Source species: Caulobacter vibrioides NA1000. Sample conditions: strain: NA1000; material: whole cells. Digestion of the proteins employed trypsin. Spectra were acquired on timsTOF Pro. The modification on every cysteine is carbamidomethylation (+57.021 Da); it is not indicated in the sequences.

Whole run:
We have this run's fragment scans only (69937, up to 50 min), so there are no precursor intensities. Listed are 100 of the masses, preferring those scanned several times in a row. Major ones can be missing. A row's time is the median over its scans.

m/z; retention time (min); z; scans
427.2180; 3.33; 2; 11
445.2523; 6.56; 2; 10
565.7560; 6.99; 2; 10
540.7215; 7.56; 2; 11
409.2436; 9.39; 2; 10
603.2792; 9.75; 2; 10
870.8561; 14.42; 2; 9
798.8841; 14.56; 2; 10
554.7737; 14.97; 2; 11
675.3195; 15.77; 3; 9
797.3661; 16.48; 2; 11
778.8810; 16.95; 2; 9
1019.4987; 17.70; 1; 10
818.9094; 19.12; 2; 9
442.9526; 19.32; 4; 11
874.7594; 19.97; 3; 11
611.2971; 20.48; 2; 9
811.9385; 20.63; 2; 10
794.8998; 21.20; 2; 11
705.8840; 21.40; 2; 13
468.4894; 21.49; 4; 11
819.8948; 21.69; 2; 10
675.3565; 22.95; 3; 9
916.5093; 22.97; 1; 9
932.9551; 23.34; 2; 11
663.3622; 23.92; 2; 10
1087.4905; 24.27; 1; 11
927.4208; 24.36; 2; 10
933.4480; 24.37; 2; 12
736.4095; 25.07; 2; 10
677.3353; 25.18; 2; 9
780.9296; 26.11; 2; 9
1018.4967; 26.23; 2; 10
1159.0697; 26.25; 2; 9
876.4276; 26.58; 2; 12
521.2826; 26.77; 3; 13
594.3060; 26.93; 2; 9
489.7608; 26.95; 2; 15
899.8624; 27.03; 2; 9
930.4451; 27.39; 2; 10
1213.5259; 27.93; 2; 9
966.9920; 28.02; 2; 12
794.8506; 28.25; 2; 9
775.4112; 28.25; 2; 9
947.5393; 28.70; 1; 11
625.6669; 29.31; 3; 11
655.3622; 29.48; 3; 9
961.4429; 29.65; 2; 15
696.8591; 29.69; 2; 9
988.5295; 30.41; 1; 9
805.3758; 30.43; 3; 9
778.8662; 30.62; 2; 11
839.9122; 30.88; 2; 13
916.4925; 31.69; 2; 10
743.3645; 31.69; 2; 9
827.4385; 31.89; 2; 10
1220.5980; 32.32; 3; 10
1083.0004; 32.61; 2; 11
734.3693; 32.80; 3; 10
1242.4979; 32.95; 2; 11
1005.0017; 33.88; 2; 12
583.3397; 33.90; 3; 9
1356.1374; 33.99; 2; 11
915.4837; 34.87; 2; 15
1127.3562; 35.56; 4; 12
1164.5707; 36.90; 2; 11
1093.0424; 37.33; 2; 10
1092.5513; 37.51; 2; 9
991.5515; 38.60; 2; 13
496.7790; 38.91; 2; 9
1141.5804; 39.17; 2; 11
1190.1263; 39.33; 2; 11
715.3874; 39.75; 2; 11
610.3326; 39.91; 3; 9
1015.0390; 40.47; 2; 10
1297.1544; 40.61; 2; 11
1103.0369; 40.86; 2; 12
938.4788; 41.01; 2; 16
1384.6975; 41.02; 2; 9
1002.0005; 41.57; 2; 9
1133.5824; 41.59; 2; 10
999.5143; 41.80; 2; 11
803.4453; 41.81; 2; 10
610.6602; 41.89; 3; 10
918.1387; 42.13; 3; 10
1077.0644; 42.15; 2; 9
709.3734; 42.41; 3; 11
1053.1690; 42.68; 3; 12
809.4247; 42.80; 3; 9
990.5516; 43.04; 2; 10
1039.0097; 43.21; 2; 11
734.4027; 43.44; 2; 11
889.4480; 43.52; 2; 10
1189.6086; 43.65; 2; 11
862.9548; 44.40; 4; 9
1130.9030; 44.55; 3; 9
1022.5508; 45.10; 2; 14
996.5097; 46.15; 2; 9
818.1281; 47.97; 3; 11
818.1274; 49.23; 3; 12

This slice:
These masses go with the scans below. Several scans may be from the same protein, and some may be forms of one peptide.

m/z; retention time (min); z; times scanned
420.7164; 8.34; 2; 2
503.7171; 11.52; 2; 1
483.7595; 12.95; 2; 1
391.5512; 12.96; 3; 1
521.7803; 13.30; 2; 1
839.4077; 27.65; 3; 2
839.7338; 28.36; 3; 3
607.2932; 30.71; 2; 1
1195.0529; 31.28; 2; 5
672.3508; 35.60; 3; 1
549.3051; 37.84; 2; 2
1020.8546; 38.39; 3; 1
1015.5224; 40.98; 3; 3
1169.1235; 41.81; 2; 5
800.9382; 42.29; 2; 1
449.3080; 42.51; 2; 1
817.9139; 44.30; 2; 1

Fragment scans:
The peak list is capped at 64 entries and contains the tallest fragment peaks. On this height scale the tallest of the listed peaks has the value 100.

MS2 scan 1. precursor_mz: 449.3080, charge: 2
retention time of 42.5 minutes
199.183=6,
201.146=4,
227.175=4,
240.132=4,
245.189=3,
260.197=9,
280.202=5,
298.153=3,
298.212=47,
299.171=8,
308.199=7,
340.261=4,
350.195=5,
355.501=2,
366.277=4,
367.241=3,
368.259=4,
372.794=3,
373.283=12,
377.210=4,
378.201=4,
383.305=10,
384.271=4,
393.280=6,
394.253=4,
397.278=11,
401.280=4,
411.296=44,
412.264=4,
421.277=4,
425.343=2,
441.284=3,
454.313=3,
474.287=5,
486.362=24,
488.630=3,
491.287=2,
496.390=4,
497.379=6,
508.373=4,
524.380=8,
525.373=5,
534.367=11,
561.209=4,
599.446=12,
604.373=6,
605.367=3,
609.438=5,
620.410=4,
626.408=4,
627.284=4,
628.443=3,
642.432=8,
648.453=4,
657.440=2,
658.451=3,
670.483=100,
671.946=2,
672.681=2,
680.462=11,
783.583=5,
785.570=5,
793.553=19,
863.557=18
Fragment annotation:
- y2, 260.197
- y3, 373.283
- y4, 486.362
- y5, 599.446
- y6, 670.483
- y7, 783.583
- b3, 299.171
- b6-18, 620.410
- internal LAI, 298.212
- internal ILL, 340.261
- internal LAIL, 411.296
Putative IDs:
- NLAILLLK 99%

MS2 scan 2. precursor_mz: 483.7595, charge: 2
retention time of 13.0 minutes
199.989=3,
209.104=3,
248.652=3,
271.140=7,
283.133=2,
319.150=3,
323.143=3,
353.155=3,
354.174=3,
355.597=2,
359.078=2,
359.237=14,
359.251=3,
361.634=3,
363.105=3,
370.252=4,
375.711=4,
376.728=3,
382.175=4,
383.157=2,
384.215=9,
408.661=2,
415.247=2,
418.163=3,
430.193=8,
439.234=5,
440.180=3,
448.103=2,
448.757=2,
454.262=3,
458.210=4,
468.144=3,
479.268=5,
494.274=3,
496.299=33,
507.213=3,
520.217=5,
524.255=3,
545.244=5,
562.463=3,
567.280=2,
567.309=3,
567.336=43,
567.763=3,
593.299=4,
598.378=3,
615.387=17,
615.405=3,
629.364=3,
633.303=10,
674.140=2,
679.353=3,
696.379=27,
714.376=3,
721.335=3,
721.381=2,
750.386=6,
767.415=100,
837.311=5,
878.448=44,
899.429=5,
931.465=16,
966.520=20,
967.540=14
Fragment annotation:
- y3, 359.237
- y4, 496.299
- y4^2, 248.652
- y5, 567.336
- y6, 696.379
- y7, 767.415
- y7^2, 384.215
- b3, 271.140
- y4-17, 479.268
- y6-17, 679.353
- y7-17, 750.386
- y8-17, 878.448
- y8-18^2, 439.234
- b4-18, 382.175
- b4-17, 383.157
- internal AH, 209.104
Putative IDs:
- AQAEAHLAR 99%

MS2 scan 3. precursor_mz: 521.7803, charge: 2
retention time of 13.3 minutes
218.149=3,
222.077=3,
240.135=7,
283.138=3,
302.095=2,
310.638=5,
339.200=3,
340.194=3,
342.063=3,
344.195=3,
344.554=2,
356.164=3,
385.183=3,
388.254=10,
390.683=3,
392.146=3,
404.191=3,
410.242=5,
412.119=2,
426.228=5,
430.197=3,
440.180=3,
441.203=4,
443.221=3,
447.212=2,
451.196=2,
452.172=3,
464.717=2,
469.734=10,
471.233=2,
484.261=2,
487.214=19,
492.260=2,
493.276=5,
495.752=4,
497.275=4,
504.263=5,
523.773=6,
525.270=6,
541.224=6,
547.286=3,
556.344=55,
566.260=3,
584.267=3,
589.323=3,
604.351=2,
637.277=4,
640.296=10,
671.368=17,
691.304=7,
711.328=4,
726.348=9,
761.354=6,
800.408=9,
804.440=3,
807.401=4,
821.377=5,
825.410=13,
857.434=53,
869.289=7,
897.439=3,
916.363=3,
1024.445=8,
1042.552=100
Fragment annotation:
- y2, 218.149
- y4, 388.254
- y6, 556.344
- y7, 671.368
- y8, 800.408
- y9, 857.434
- b5, 487.214
- b6, 584.267
- b8, 726.348
- b9, 825.410
- y10-18^2, 484.261
- b6-18, 566.260
- b9-18, 807.401
- precursor, 1042.552
- internal PAA, 240.135
- internal GED, 302.095
- internal PAAV, 339.200
- internal PAAVA, 410.242
Putative IDs:
- GKGEDPAAVAK 99%

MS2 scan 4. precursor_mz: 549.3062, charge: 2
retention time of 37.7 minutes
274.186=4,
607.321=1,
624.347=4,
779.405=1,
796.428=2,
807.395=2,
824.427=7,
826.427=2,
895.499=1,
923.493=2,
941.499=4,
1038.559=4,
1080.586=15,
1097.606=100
Fragment annotation:
- y2, 274.186
- y8, 941.499
- b5, 624.347
- b7, 824.427
- b8, 923.493
- y7-18, 826.427
- b5-17, 607.321
- b7-17, 807.395
- a7, 796.428
- a8, 895.499
- precursor, 1097.606
Putative IDs:
- RPQIEAEVR 99%

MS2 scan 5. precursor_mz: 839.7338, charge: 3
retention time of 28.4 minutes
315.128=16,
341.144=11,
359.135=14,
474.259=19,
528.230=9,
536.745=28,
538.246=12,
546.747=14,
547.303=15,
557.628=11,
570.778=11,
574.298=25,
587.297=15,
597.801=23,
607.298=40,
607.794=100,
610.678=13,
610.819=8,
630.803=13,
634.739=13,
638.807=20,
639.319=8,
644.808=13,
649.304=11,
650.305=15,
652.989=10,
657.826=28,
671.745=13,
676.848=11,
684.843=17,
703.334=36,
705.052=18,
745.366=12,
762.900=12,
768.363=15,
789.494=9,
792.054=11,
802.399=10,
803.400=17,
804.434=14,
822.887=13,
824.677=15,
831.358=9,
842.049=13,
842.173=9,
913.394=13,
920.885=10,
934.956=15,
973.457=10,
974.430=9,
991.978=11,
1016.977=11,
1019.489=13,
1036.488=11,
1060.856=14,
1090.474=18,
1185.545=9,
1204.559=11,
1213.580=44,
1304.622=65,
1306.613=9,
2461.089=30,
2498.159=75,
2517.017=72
Fragment annotation:
- y5, 574.298
- y6, 703.334
- y7, 802.399
- y11, 1213.580
- y11^2, 607.298
- y12^2, 657.826
- b7, 831.358
- b10, 1090.474
- b12, 1304.622
- b15^2, 822.887
- b19^2, 1036.488
- y12-17^2, 649.304
- b10-18^2, 536.745
- b11-18, 1185.545
- internal PDQ, 341.144
Putative IDs:
- KAMEQQN[Deamidated]GTTLTPDQAVEQGVDR 75%
- KAMEQ[Deamidated]QNGTTLTPDQAVEQGVDR 10%
- KAMEQQ[Deamidated]NGTTLTPDQAVEQGVDR 5%

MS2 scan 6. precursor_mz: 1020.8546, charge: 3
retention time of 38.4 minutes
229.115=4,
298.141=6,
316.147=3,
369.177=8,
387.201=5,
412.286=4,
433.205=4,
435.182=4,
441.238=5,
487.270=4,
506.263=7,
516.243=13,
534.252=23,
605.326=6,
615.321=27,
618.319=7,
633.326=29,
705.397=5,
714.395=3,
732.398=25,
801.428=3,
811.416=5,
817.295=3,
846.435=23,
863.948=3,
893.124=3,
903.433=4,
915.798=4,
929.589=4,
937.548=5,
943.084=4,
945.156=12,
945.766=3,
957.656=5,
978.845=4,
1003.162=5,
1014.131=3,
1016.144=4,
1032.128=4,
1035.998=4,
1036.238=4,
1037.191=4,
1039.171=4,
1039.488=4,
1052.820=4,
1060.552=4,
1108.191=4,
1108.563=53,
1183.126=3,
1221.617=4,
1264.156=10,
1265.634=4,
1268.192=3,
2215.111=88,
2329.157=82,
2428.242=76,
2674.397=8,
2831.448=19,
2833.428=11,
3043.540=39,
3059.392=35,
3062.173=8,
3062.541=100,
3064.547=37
Fragment annotation:
- y20, 2215.111
- y21, 2329.157
- y22, 2428.242
- y23^2, 1264.156
- y24, 2674.397
- b2, 229.115
- b3, 316.147
- b5, 534.252
- b6, 633.326
- b7, 732.398
- b8, 846.435
- b3-18, 298.141
- b4-18, 369.177
- b5-18, 516.243
- b6-18, 615.321
- b7-18, 714.395
- a5, 506.263
- a6, 605.326
Putative IDs:
- EVSAFVVNPSTVQRPNPPTDAQLTAFM[Oxidation]K 90%

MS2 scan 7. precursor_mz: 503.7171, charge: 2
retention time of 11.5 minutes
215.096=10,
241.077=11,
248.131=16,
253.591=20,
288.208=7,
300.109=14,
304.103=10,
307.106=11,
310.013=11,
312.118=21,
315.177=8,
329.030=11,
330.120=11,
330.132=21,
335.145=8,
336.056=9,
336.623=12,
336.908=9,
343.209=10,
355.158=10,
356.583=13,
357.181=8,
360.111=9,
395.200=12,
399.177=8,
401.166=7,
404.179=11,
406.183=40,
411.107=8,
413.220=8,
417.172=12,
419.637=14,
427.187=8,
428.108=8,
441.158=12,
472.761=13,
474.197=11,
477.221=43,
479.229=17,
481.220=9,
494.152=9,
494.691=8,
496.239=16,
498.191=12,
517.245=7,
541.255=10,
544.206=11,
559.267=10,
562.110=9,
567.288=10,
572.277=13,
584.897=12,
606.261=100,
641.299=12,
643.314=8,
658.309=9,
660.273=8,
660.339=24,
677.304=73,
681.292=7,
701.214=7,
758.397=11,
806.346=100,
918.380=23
Fragment annotation:
- y2, 335.145
- y3, 406.183
- y4, 477.221
- y5, 606.261
- y6, 677.304
- y7, 806.346
- b3, 330.132
- b4, 401.166
- y6-17, 660.273
- y8-17, 918.380
- b3-18, 312.118
Putative IDs:
- AEEAEAACR 99%

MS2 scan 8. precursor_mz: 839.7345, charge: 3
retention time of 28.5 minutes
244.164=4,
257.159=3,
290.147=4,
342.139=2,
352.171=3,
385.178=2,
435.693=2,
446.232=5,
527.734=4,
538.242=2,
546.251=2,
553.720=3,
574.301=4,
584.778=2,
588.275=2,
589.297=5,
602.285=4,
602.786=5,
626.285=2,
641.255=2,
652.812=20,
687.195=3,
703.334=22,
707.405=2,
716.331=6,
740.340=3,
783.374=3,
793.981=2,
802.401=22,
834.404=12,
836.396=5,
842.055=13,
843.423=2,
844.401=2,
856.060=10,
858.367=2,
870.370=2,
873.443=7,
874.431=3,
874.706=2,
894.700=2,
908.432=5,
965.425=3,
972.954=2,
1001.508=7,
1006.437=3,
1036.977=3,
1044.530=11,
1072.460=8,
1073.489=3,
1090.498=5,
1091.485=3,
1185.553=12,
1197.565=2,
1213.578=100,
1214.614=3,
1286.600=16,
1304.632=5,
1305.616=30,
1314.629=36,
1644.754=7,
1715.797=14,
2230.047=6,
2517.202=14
Fragment annotation:
- y2, 290.147
- y4, 446.232
- y5, 574.301
- y6, 703.334
- y6^2, 352.171
- y7, 802.401
- y8, 873.443
- y9, 1001.508
- y11, 1213.578
- y12, 1314.629
- b5, 588.275
- b6, 716.331
- b10, 1090.498
- b11^2, 602.285
- b12, 1304.632
- b12^2, 652.812
- b15, 1644.754
- b16, 1715.797
- b8-18, 870.370
- b8-18^2, 435.693
- b10-18, 1072.460
- b11-18, 1185.553
- b12-18, 1286.600
- precursor, 2517.202
- b11^2+i, 602.786
Putative IDs:
- KAMEQQN[Deamidated]GTTLTPDQAVEQGVDR 85%
- other 15%

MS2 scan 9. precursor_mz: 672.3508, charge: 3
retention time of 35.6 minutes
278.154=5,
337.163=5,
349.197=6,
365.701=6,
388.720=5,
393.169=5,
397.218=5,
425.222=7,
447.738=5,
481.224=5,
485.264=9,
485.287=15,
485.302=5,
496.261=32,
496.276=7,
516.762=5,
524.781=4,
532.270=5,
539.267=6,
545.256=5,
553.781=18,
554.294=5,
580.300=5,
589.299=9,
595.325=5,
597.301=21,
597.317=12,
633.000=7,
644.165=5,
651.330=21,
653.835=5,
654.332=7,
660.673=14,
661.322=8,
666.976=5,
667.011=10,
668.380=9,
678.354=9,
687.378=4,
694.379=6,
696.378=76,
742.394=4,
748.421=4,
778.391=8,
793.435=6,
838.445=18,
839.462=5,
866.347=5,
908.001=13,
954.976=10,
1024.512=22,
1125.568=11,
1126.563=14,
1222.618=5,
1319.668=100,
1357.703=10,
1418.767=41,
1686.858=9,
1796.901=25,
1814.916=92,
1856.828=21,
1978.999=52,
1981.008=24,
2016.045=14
Fragment annotation:
- y2, 278.154
- y3, 425.222
- y4, 496.261
- y5, 597.301
- y7, 838.445
- y9, 1024.512
- y10, 1125.568
- y11, 1222.618
- y12, 1319.668
- y15, 1686.858
- y16, 1814.916
- b4, 485.287
- b6, 696.378
- b7, 793.435
- b7^2, 397.218
- b9^2, 496.276
- b10^2, 553.781
- b11^2, 589.299
- y12-18^2, 651.330
- y16-18, 1796.901
- b11-18^2, 580.300
- a6, 668.380
- y10+i, 1126.563
Putative IDs:
- TVQRPNPPTDAQLTAFMK 99%

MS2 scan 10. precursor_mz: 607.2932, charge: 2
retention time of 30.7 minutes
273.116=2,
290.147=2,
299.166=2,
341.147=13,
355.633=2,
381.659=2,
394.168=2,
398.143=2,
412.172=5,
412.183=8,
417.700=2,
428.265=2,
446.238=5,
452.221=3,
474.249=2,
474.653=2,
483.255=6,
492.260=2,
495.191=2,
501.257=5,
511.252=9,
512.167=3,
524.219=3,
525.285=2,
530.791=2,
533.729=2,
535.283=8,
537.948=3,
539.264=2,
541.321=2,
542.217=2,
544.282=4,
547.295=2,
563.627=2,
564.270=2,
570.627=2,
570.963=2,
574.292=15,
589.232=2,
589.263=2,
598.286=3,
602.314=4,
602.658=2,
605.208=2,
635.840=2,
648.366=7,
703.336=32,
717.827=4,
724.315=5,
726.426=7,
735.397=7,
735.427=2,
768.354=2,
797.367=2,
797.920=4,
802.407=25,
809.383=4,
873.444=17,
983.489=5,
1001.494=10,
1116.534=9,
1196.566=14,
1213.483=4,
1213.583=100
Compared with scan 8, this peptide measures about 1303.61 Da lighter. Shared peaks include scan 8's y2, y4, y5, y6, y7, y8 and y9. Shifted by that mass: that scan's b15 to 341.147 (b3 here), b16 to 412.183 (b4 here).
Fragment annotation:
- y2, 290.147
- y4, 446.238
- y5, 574.292
- y6, 703.336
- y7, 802.407
- y8, 873.444
- y9, 1001.494
- y9^2, 501.257
- y10, 1116.534
- b3, 341.147
- b4, 412.183
- b5, 511.252
- b7, 768.354
- y2-17, 273.116
- y9-18, 983.489
- b4-18, 394.168
- a5, 483.255
- precursor-18^2, 598.286
- precursor, 1213.583
Putative IDs:
- PDQAVEQGVDR 99%

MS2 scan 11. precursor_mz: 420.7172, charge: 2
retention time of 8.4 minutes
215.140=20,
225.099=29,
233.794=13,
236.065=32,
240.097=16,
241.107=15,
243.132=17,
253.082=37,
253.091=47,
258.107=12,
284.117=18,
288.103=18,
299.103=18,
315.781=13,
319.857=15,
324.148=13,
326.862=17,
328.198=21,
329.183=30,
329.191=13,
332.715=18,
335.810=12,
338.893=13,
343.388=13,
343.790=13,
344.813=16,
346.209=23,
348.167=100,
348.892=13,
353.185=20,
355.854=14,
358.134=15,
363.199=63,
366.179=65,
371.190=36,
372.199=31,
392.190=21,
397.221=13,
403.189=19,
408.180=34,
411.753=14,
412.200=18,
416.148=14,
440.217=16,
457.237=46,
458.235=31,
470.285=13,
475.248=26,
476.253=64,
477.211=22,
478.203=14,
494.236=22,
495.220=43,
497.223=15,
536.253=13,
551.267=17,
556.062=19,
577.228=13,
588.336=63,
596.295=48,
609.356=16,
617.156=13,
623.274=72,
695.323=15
Fragment annotation:
- y3, 346.209
- y4, 475.248
- y5, 588.336
- y6^2, 363.199
- b2, 253.091
- b3, 366.179
- b4, 495.220
- b5, 623.274
- y3-18, 328.198
- y3-17, 329.183
- y4-18, 457.237
- b3-18, 348.167
- b4-18, 477.211
- a2, 225.099
- precursor-17^2, 412.200
- internal LE-28, 215.140
- internal EQ-18, 240.097
- internal LE, 243.132
- internal EQ, 258.107
- internal LEQ, 371.190
Putative IDs:
- DHLEQAK 90%

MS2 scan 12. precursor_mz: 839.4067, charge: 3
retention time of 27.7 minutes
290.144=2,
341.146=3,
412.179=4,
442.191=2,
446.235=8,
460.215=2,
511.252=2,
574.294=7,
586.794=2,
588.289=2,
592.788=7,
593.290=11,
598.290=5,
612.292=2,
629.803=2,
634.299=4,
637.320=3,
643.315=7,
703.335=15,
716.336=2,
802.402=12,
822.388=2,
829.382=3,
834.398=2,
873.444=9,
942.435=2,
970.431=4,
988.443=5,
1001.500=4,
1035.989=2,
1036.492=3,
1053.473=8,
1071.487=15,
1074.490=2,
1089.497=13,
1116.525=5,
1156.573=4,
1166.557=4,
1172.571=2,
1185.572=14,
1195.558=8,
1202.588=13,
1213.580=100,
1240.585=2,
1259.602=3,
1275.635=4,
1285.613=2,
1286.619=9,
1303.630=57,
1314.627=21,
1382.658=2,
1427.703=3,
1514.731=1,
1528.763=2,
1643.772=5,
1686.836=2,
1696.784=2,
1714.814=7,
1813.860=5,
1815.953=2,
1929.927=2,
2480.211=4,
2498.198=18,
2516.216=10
Compared with scan 8, the neutral mass is about 0.98 Da lighter. Recurring here: scan 8's y4, y5, y6, y7, y8, y9, y11 and y12. Moved by the same mass: scan 8's b10 to 1089.497, b12 to 1303.630, b15 to 1643.772, b16 to 1714.814.
Fragment annotation:
- y2, 290.144
- y4, 446.235
- y5, 574.294
- y6, 703.335
- y7, 802.402
- y8, 873.444
- y9, 1001.500
- y10, 1116.525
- y11, 1213.580
- y12, 1314.627
- y13, 1427.703
- y14, 1528.763
- y16, 1686.836
- b4, 460.215
- b5, 588.289
- b6, 716.336
- b9, 988.443
- b10, 1089.497
- b11, 1202.588
- b12, 1303.630
- b15, 1643.772
- b15^2, 822.388
- b16, 1714.814
- b17, 1813.860
- b19^2, 1035.989
- y11-18, 1195.558
- y11-18^2, 598.290
- b9-18, 970.431
- b10-18, 1071.487
- b11-17, 1185.572
- b11-18^2, 592.788
- b11-17^2, 593.290
- b12-18, 1285.613
- b12-17, 1286.619
- b12-18^2, 643.315
- b13-18, 1382.658
- b16-18, 1696.784
- a12, 1275.635
- precursor, 2516.216
- internal PDQ, 341.146
- internal PDQA, 412.179
- internal TPDQ, 442.191
- internal PDQAV, 511.252
- b19^2+i, 1036.492
Putative IDs:
- KAMEQQNGTTLTPDQAVEQGVDR 99%

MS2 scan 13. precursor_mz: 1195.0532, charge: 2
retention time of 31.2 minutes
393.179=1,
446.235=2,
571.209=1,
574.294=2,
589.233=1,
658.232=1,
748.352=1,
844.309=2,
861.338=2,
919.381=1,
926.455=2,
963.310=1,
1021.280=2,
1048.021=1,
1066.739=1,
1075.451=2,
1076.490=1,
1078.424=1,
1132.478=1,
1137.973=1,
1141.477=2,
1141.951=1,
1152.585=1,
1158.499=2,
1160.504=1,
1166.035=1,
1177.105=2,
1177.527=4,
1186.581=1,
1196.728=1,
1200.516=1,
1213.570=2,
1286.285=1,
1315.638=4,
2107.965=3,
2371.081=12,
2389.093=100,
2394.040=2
Fragment annotation:
- y4, 446.235
- y5, 574.294
- y11, 1213.570
- b5, 589.233
- b8, 861.338
- b10, 1075.451
- b5-18, 571.209
- b8-17, 844.309
- b11-18, 1158.499
- precursor, 2389.093
Putative IDs:
- AMEQQ[Deamidated]NGTTLTPDQAVEQGVDR 35%
- AMEQ[Deamidated]QNGTTLTPDQAVEQGVDR 30%
- AMEQQN[Deamidated]GTTLTPDQAVEQGVDR 20%

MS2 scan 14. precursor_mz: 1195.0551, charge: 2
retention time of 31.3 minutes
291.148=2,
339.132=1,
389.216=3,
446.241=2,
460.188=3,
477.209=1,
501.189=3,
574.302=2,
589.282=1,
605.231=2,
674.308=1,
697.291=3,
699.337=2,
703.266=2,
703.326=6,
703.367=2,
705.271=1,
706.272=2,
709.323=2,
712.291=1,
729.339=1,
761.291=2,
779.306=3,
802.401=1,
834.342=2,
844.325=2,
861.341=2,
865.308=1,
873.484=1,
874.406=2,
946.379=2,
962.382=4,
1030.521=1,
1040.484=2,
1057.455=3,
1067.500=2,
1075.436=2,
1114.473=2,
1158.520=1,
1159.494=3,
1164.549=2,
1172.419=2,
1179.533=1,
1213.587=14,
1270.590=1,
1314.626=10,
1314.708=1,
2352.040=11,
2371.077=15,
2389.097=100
Relative to scan 8, this peptide measures about 128.09 Da lighter. Recurring here: scan 8's y4, y5, y6, y7, y11 and y12. Shifted by that mass: scan 8's b5 to 460.188 (b4 here).
Fragment annotation:
- y3, 389.216
- y4, 446.241
- y5, 574.302
- y6, 703.326
- y7, 802.401
- y11, 1213.587
- y12, 1314.626
- b4, 460.188
- b6, 703.266
- b8, 861.341
- b9, 962.382
- b8-17, 844.325
- b10-18, 1057.455
- b11-18, 1158.520
- b11-17, 1159.494
- precursor, 2389.097
Putative IDs:
- AMEQQN[Deamidated]GTTLTPDQAVEQGVDR 90%
- AMEQQ[Deamidated]NGTTLTPDQAVEQGVDR 5%

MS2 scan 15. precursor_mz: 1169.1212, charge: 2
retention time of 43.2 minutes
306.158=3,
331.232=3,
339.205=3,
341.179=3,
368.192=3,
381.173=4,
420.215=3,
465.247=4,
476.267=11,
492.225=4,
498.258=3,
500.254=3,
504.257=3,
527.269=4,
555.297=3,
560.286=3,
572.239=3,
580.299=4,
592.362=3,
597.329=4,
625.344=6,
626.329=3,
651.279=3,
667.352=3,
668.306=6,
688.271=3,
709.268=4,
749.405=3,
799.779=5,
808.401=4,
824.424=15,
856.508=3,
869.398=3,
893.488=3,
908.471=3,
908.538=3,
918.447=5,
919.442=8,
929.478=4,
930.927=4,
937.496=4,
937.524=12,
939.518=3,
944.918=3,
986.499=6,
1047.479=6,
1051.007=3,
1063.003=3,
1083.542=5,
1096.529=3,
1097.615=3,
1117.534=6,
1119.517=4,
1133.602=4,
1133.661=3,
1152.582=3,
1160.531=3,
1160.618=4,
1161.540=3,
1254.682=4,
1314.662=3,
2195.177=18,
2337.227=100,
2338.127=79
Fragment annotation:
- y2, 306.158
- y4, 476.267
- y9, 918.447
- y11, 1117.534
- y22, 2195.177
- y23^2, 1133.602
- b4, 341.179
- b9, 824.424
- b10, 937.524
- precursor-17^2, 1160.618
- precursor, 2337.227
Putative IDs:
- AAPTANVAQIAVLAQGQAAN[Deamidated]GLMR 65%
- other 35%

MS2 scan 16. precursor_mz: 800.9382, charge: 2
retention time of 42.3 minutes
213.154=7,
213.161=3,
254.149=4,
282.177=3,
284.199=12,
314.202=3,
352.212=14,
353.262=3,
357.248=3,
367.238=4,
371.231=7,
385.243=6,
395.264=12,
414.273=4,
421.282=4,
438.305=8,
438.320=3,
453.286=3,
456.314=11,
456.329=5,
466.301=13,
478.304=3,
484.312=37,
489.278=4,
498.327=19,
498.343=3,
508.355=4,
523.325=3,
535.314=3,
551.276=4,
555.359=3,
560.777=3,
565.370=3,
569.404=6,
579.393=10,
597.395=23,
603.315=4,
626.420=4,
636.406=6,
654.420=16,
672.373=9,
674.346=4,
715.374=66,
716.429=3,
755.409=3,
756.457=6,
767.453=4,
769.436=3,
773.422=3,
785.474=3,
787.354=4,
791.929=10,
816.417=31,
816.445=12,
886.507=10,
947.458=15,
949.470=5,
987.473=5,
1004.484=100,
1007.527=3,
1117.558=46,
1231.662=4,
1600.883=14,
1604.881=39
Fragment annotation:
- y4, 489.278
- y6, 715.374
- y7, 816.417
- y8, 947.458
- y9, 1004.484
- y10, 1117.558
- b2, 213.161
- b3, 284.199
- b4, 371.231
- b5, 484.312
- b6, 597.395
- b7, 654.420
- b8, 785.474
- b9, 886.507
- y9-17, 987.473
- b5-18, 466.301
- b6-18, 579.393
- b7-18, 636.406
- b8-18, 767.453
- a6, 569.404
- a7, 626.420
- precursor-18^2, 791.929
- precursor, 1600.883
- internal LASL, 385.243
Putative IDs:
- VLASLLGMTPENLSR 99%

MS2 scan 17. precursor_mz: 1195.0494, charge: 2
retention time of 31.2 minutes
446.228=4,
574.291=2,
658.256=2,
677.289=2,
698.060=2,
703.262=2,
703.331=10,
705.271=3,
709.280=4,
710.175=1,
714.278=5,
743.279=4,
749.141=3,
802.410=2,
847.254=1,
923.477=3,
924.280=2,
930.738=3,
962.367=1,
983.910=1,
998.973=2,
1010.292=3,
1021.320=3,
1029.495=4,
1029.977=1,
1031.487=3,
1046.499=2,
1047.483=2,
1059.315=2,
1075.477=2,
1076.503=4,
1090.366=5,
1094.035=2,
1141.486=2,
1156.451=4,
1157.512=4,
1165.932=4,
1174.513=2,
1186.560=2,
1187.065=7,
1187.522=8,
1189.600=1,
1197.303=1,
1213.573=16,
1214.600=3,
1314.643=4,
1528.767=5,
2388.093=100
Same precursor as scan 14 and at about the same time. The peaks in common include scan 14's b6, y5, y6, y7, y11 and y12.
Fragment annotation:
- y4, 446.228
- y5, 574.291
- y6, 703.331
- y7, 802.410
- y11, 1213.573
- y12, 1314.643
- y14, 1528.767
- y19^2, 1029.495
- b6, 703.262
- b10, 1075.477
- b7-17, 743.279
- a10, 1047.483
- precursor-17^2, 1186.560
Putative IDs:
- AMEQQN[Deamidated]GTTLTPDQAVEQGVDR 70%
- AMEQQ[Deamidated]NGTTLTPDQAVEQGVDR 10%
- AMEQ[Deamidated]QNGTTLTPDQAVEQGVDR 10%

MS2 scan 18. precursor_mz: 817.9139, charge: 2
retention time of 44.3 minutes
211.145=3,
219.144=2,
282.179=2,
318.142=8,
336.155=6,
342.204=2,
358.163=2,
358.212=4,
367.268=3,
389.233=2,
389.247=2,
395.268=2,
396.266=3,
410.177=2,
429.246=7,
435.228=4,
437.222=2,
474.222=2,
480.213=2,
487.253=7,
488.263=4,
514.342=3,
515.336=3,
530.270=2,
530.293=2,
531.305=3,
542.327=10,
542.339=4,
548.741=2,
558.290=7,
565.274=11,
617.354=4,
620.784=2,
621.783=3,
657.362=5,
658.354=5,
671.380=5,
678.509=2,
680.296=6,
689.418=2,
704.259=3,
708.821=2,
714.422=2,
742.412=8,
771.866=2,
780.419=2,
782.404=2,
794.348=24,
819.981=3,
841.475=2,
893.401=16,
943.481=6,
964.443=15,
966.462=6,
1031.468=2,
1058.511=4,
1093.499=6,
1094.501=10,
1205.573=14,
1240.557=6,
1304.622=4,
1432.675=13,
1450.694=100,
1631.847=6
Fragment annotation:
- y3, 437.222
- y5, 565.274
- y6, 680.296
- y7, 794.348
- y8, 893.401
- y9, 964.443
- y10, 1093.499
- y11, 1240.557
- y11^2, 620.784
- y13, 1450.694
- y14^2, 782.404
- b3, 282.179
- b4, 395.268
- b5, 542.339
- b6, 671.380
- b7, 742.412
- b8, 841.475
- y9-17^2, 474.222
- y13-18, 1432.675
- a4, 367.268
- a5, 514.342
- a7, 714.422
- internal LP, 211.145
- internal PLF, 358.212
- internal PLFE, 487.253
- internal PLFEA, 558.290
- internal PLFEAV, 657.362
Putative IDs:
- ALPLFEAVNDGAFDR 99%

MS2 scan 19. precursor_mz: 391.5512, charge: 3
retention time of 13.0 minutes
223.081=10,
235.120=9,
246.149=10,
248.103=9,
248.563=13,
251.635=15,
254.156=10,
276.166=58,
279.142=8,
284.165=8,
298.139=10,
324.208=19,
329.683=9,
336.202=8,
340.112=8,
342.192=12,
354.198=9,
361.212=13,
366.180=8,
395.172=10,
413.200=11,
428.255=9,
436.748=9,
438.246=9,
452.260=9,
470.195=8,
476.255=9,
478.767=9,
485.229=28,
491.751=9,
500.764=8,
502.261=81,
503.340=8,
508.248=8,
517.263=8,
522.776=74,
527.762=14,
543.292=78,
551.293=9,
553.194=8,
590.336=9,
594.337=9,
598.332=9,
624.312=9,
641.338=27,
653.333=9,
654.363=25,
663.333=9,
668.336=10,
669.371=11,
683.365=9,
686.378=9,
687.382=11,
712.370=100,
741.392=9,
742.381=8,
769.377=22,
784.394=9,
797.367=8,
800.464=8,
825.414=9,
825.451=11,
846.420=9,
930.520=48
Fragment annotation:
- y2, 276.166
- y4, 502.261
- y4^2, 251.635
- y5^2, 329.683
- y9^2, 522.776
- b6^2, 336.202
- y4-17, 485.229
- y5-17, 641.338
- y6-17, 712.370
- y7-17, 825.451
- b6-17, 654.363
Putative IDs:
- KDSLARPETR 90%

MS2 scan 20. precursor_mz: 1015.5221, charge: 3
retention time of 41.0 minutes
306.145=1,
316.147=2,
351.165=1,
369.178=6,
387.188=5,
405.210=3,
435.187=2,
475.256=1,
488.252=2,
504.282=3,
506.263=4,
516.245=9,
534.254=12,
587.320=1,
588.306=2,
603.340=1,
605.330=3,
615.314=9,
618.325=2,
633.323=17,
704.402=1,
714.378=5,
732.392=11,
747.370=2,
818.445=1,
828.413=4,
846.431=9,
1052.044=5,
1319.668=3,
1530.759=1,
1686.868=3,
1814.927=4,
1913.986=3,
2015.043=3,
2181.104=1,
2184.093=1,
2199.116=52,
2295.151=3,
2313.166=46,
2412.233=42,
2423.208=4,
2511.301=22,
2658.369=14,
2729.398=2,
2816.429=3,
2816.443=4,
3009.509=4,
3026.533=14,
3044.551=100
Against scan 6, this peptide measures about 16.00 Da lighter. Shared peaks include that scan's b3, b5, b6, b7 and b8. Shifted by that mass: scan 6's y20 to 2199.116, y21 to 2313.166, y22 to 2412.233, y24 to 2658.369.
Fragment annotation:
- y12, 1319.668
- y14, 1530.759
- y15, 1686.868
- y16, 1814.927
- y17, 1913.986
- y18, 2015.043
- y20, 2199.116
- y21, 2313.166
- y22, 2412.233
- y23, 2511.301
- y24, 2658.369
- y25, 2729.398
- y26, 2816.443
- b3, 316.147
- b4, 387.188
- b5, 534.254
- b6, 633.323
- b7, 732.392
- b8, 846.431
- y20-18, 2181.104
- y21-18, 2295.151
- b4-18, 369.178
- b5-18, 516.245
- b6-18, 615.314
- b7-18, 714.378
- a5, 506.263
- a6, 605.330
- a7, 704.402
- a8, 818.445
- precursor, 3044.551
- internal SAF, 306.145
- internal VSAF, 405.210
Putative IDs:
- EVSAFVVNPSTVQRPNPPTDAQLTAFMK 90%

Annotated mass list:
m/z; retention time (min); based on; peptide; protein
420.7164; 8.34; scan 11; DHLEQAK; protein O-GlcNAc transferase (A0A0H3C4I9)
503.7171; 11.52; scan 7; AEEAEAACR; protein O-GlcNAc transferase (A0A0H3C4I9)
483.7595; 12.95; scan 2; AQAEAHLAR; Glutathione S-transferase (A0A0H3CAN7)
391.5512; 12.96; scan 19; KDSLARPETR; Parvulin-like PPIase (A0A0H3C975)
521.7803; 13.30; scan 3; GKGEDPAAVAK; Parvulin-like PPIase (A0A0H3C975)
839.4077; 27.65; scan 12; KAMEQQNGTTLTPDQAVEQGVDR; Parvulin-like PPIase (A0A0H3C975)
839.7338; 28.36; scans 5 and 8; KAMEQQN[Deamidated]GTTLTPDQAVEQGVDR; Parvulin-like PPIase (A0A0H3C975)
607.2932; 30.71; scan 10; PDQAVEQGVDR; Parvulin-like PPIase (A0A0H3C975)
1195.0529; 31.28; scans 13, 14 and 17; AMEQQN[Deamidated]GTTLTPDQAVEQGVDR (site uncertain); Parvulin-like PPIase (A0A0H3C975)
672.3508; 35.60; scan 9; TVQRPNPPTDAQLTAFMK; Parvulin-like PPIase (A0A0H3C975)
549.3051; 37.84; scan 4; RPQIEAEVR; Parvulin-like PPIase (A0A0H3C975)
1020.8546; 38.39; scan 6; EVSAFVVNPSTVQRPNPPTDAQLTAFM[Oxidation]K; Parvulin-like PPIase (A0A0H3C975)
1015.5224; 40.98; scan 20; EVSAFVVNPSTVQRPNPPTDAQLTAFMK; Parvulin-like PPIase (A0A0H3C975)
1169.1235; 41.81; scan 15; AAPTANVAQIAVLAQGQAAN[Deamidated]GLMR (uncertain); Parvulin-like PPIase (A0A0H3C975), if the peptide is right
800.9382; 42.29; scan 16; VLASLLGMTPENLSR; ftrB
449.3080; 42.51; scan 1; NLAILLLK; protein O-GlcNAc transferase (A0A0H3C4I9)
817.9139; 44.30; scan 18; ALPLFEAVNDGAFDR; ftrB

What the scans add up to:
- Scans 1, 7 and 11: 3 peptides of protein O-GlcNAc transferase (CCNA_00118, A0A0H3C4I9). These scans cover residues 94-100, 196-203 and 207-215 of its 747 residues.
- Scans 3, 4, 5, 6, 8, 9, 10, 12, 13, 14, 17, 19 and 20: 8 peptides of Parvulin-like PPIase (CCNA_01971, A0A0H3C975). These scans cover residues 64-86, 198-225, 268-277, 298-308 and 372-380 of its 654 residues. Scan 15 may belong here too.
- Scans 16 and 18: 2 peptides of CRP-family transcription regulator FtrB (ftrB, A0A0H3C866). These scans cover residues 13-27 and 180-194 of its 255 residues.